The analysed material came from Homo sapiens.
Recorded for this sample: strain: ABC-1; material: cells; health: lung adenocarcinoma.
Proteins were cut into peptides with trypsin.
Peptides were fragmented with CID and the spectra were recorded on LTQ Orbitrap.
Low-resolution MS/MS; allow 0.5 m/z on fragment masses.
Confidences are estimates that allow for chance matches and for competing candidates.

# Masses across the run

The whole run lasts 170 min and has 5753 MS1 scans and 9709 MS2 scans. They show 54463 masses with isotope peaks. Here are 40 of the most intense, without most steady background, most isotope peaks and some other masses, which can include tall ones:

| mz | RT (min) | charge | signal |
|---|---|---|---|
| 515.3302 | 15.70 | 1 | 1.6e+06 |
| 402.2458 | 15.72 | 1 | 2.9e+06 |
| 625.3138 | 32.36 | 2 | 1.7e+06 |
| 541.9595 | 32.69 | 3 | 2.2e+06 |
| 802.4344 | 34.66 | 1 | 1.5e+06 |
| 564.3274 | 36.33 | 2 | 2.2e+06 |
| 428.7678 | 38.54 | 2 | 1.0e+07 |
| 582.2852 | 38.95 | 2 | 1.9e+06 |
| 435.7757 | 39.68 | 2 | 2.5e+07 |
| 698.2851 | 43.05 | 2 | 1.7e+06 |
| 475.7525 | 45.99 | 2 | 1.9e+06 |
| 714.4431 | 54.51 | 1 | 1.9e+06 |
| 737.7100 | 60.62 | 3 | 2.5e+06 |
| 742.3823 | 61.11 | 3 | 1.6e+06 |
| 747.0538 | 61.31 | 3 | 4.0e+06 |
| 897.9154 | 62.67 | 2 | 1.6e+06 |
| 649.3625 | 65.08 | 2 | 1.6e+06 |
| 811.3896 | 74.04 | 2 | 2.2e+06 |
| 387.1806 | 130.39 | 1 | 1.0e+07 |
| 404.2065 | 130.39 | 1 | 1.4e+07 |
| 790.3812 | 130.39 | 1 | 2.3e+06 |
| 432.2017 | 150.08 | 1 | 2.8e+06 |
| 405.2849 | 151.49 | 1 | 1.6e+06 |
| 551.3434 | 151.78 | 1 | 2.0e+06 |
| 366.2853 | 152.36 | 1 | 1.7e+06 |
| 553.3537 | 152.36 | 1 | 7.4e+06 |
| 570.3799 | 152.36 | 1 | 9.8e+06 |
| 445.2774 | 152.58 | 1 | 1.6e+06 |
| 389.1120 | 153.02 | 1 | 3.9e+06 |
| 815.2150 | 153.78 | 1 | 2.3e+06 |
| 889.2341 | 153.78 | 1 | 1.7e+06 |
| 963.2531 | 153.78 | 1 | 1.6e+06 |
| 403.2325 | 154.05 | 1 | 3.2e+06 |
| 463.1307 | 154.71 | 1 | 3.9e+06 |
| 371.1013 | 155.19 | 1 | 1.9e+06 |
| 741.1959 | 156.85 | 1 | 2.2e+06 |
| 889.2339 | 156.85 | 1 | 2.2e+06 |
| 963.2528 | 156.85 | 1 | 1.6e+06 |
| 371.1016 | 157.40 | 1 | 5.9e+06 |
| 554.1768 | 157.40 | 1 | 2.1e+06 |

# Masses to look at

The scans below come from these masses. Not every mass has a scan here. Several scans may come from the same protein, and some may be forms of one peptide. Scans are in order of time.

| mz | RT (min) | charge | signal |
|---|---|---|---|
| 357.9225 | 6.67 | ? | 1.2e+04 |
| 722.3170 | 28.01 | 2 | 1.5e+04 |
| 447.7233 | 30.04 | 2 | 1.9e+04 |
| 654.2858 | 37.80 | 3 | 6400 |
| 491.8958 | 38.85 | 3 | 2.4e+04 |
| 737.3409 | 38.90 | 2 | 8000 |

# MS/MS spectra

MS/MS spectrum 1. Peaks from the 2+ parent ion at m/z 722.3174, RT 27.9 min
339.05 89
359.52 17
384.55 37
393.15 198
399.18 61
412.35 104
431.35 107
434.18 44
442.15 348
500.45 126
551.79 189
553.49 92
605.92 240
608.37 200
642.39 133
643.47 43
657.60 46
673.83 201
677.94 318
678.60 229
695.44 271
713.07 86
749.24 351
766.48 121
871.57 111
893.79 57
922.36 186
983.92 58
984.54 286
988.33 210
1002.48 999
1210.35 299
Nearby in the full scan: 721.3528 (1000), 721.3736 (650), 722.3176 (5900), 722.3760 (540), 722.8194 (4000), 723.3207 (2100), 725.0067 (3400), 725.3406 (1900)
Fragment assignments:
- y4, 434.18
- y7, 749.24
- y10, 1002.48
- b4, 442.15
- b7, 695.44
- b8, 766.48
- y10-H2O, 984.54
Peptide call: SQPEPGVADEDQTA (0.90)
Protein: Ribonuclease P protein subunit p25 (RPP25, Q9BUL9)

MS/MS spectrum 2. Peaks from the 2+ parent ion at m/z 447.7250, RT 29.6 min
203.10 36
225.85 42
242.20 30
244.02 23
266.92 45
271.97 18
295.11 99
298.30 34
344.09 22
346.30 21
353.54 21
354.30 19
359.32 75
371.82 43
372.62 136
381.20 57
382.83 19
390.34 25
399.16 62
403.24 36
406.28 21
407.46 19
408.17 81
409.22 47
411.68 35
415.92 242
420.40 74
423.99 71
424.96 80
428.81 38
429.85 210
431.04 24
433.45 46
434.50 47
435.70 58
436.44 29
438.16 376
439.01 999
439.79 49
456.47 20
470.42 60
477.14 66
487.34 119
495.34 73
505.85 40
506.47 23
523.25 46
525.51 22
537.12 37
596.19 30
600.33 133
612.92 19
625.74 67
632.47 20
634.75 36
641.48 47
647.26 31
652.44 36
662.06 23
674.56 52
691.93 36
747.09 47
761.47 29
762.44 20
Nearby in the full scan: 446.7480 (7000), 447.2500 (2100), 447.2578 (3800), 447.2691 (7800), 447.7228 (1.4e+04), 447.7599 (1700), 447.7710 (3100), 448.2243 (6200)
Fragment assignments:
- y4, 487.34
- y5, 600.33
- b2, 295.11
- b3, 408.17
- b6, 761.47
- parent-H2O++, 439.01
Peptide call: M[+15.9949]FLKPQD (0.95)
Protein: M-phase phosphoprotein 6 (MPHOSPH6, Q99547)

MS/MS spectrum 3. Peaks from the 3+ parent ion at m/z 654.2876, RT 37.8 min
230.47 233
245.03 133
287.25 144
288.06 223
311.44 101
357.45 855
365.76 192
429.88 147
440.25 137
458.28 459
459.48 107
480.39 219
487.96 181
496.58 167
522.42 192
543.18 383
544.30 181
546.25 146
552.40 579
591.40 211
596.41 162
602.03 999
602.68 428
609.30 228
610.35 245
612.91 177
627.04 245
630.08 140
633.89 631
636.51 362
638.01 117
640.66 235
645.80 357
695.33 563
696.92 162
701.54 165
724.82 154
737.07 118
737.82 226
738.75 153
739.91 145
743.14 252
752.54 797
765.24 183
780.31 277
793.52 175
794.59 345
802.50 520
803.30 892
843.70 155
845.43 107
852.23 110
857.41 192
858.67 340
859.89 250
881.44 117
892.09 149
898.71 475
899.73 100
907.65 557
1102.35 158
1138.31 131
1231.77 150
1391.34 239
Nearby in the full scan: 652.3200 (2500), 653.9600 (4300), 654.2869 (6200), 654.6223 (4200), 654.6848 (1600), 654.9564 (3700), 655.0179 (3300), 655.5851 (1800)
Fragment assignments:
- y3, 357.45
- y4, 458.28
- y8, 858.67
- y8++, 429.88
- y11, 1231.77
- b6++, 365.76
- b8++, 487.96
- b13++, 752.54
- b14++, 803.30
- b16++, 907.65
- y4 M+1, 459.48
Peptide call: DHANYEEDEN[+0.9840]GDITPIK (0.55); DHAN[+0.9840]YEEDENGDITPIK (0.25); other (0.20)
The site of the modification is ambiguous.
Protein: M-phase phosphoprotein 6 (MPHOSPH6, Q99547), if the peptide is right

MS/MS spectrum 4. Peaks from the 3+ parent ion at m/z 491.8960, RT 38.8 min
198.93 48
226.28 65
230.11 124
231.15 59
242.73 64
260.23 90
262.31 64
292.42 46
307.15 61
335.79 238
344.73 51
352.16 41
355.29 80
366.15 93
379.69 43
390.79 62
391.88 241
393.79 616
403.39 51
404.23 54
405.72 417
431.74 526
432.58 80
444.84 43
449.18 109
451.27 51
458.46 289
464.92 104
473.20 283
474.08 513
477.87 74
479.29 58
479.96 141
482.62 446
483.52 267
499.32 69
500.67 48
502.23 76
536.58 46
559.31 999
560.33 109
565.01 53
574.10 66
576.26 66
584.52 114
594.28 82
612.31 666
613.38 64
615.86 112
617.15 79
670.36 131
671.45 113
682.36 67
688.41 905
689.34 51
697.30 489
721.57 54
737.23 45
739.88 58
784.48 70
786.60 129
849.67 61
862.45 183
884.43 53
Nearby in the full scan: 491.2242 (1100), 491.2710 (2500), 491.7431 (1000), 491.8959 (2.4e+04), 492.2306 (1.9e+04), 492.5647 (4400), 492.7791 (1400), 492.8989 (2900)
Fragment assignments:
- y4, 502.23
- y5, 559.31
- y6, 688.41
- y6++, 344.73
- y7, 862.45
- y7++, 431.74
- b3, 352.16
- b4, 499.32
- b5, 612.31
- b6++, 393.79
- b7++, 458.46
- b10++, 615.86
- y3-H2O, 355.29
- y6-H2O, 670.36
- y6-H2O++, 335.79
- b5-H2O, 594.28
- b7-H2O++, 449.18
- y5 M+1, 560.33
- b5 M+1, 613.38
- y6 M+1, 689.34
Peptide call: DHVFLC[+71.0371]EGEEPK (0.90)
Protein: Jupiter microtubule associated homolog 2 (JPT2, Q9H910)

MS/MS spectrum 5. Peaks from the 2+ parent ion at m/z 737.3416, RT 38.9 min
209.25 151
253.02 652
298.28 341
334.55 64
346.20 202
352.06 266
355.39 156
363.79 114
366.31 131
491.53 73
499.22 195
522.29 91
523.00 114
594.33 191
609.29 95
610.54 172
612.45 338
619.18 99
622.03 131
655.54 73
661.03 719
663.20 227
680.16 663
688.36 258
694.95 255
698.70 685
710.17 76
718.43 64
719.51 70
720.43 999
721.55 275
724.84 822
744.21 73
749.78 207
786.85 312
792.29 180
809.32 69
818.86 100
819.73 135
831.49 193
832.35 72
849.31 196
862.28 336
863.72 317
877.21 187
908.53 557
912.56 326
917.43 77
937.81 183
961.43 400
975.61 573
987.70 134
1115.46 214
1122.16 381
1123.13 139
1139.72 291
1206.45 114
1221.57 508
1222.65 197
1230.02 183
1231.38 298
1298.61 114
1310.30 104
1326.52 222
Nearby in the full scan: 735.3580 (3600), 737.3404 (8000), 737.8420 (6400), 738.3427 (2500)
The same neutral mass as scan 4, at another charge and at about the same time. Shared peaks include that scan's b3, b4, b5, y6 and y7.
Fragment assignments:
- y6, 688.36
- y7, 862.28
- y8, 975.61
- y9, 1122.16
- y10, 1221.57
- y11++, 680.16
- b2, 253.02
- b3, 352.06
- b4, 499.22
- b5, 612.45
- b5-H2O, 594.33
- y9 M+1, 1123.13
- y10 M+1, 1222.65
Peptide call: DHVFLC[+71.0371]EGEEPK (0.90)
Protein: Jupiter microtubule associated homolog 2 (JPT2, Q9H910)

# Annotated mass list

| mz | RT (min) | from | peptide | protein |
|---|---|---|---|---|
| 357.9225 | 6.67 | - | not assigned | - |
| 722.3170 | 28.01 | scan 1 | SQPEPGVADEDQTA | RPP25 |
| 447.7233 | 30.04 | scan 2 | M[+15.9949]FLKPQD | MPHOSPH6 |
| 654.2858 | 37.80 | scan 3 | DHANYEEDEN[+0.9840]GDITPIK (uncertain) | MPHOSPH6, if the peptide is right |
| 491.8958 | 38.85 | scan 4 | DHVFLC[+71.0371]EGEEPK | JPT2 |
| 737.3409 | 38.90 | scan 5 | DHVFLC[+71.0371]EGEEPK | JPT2 |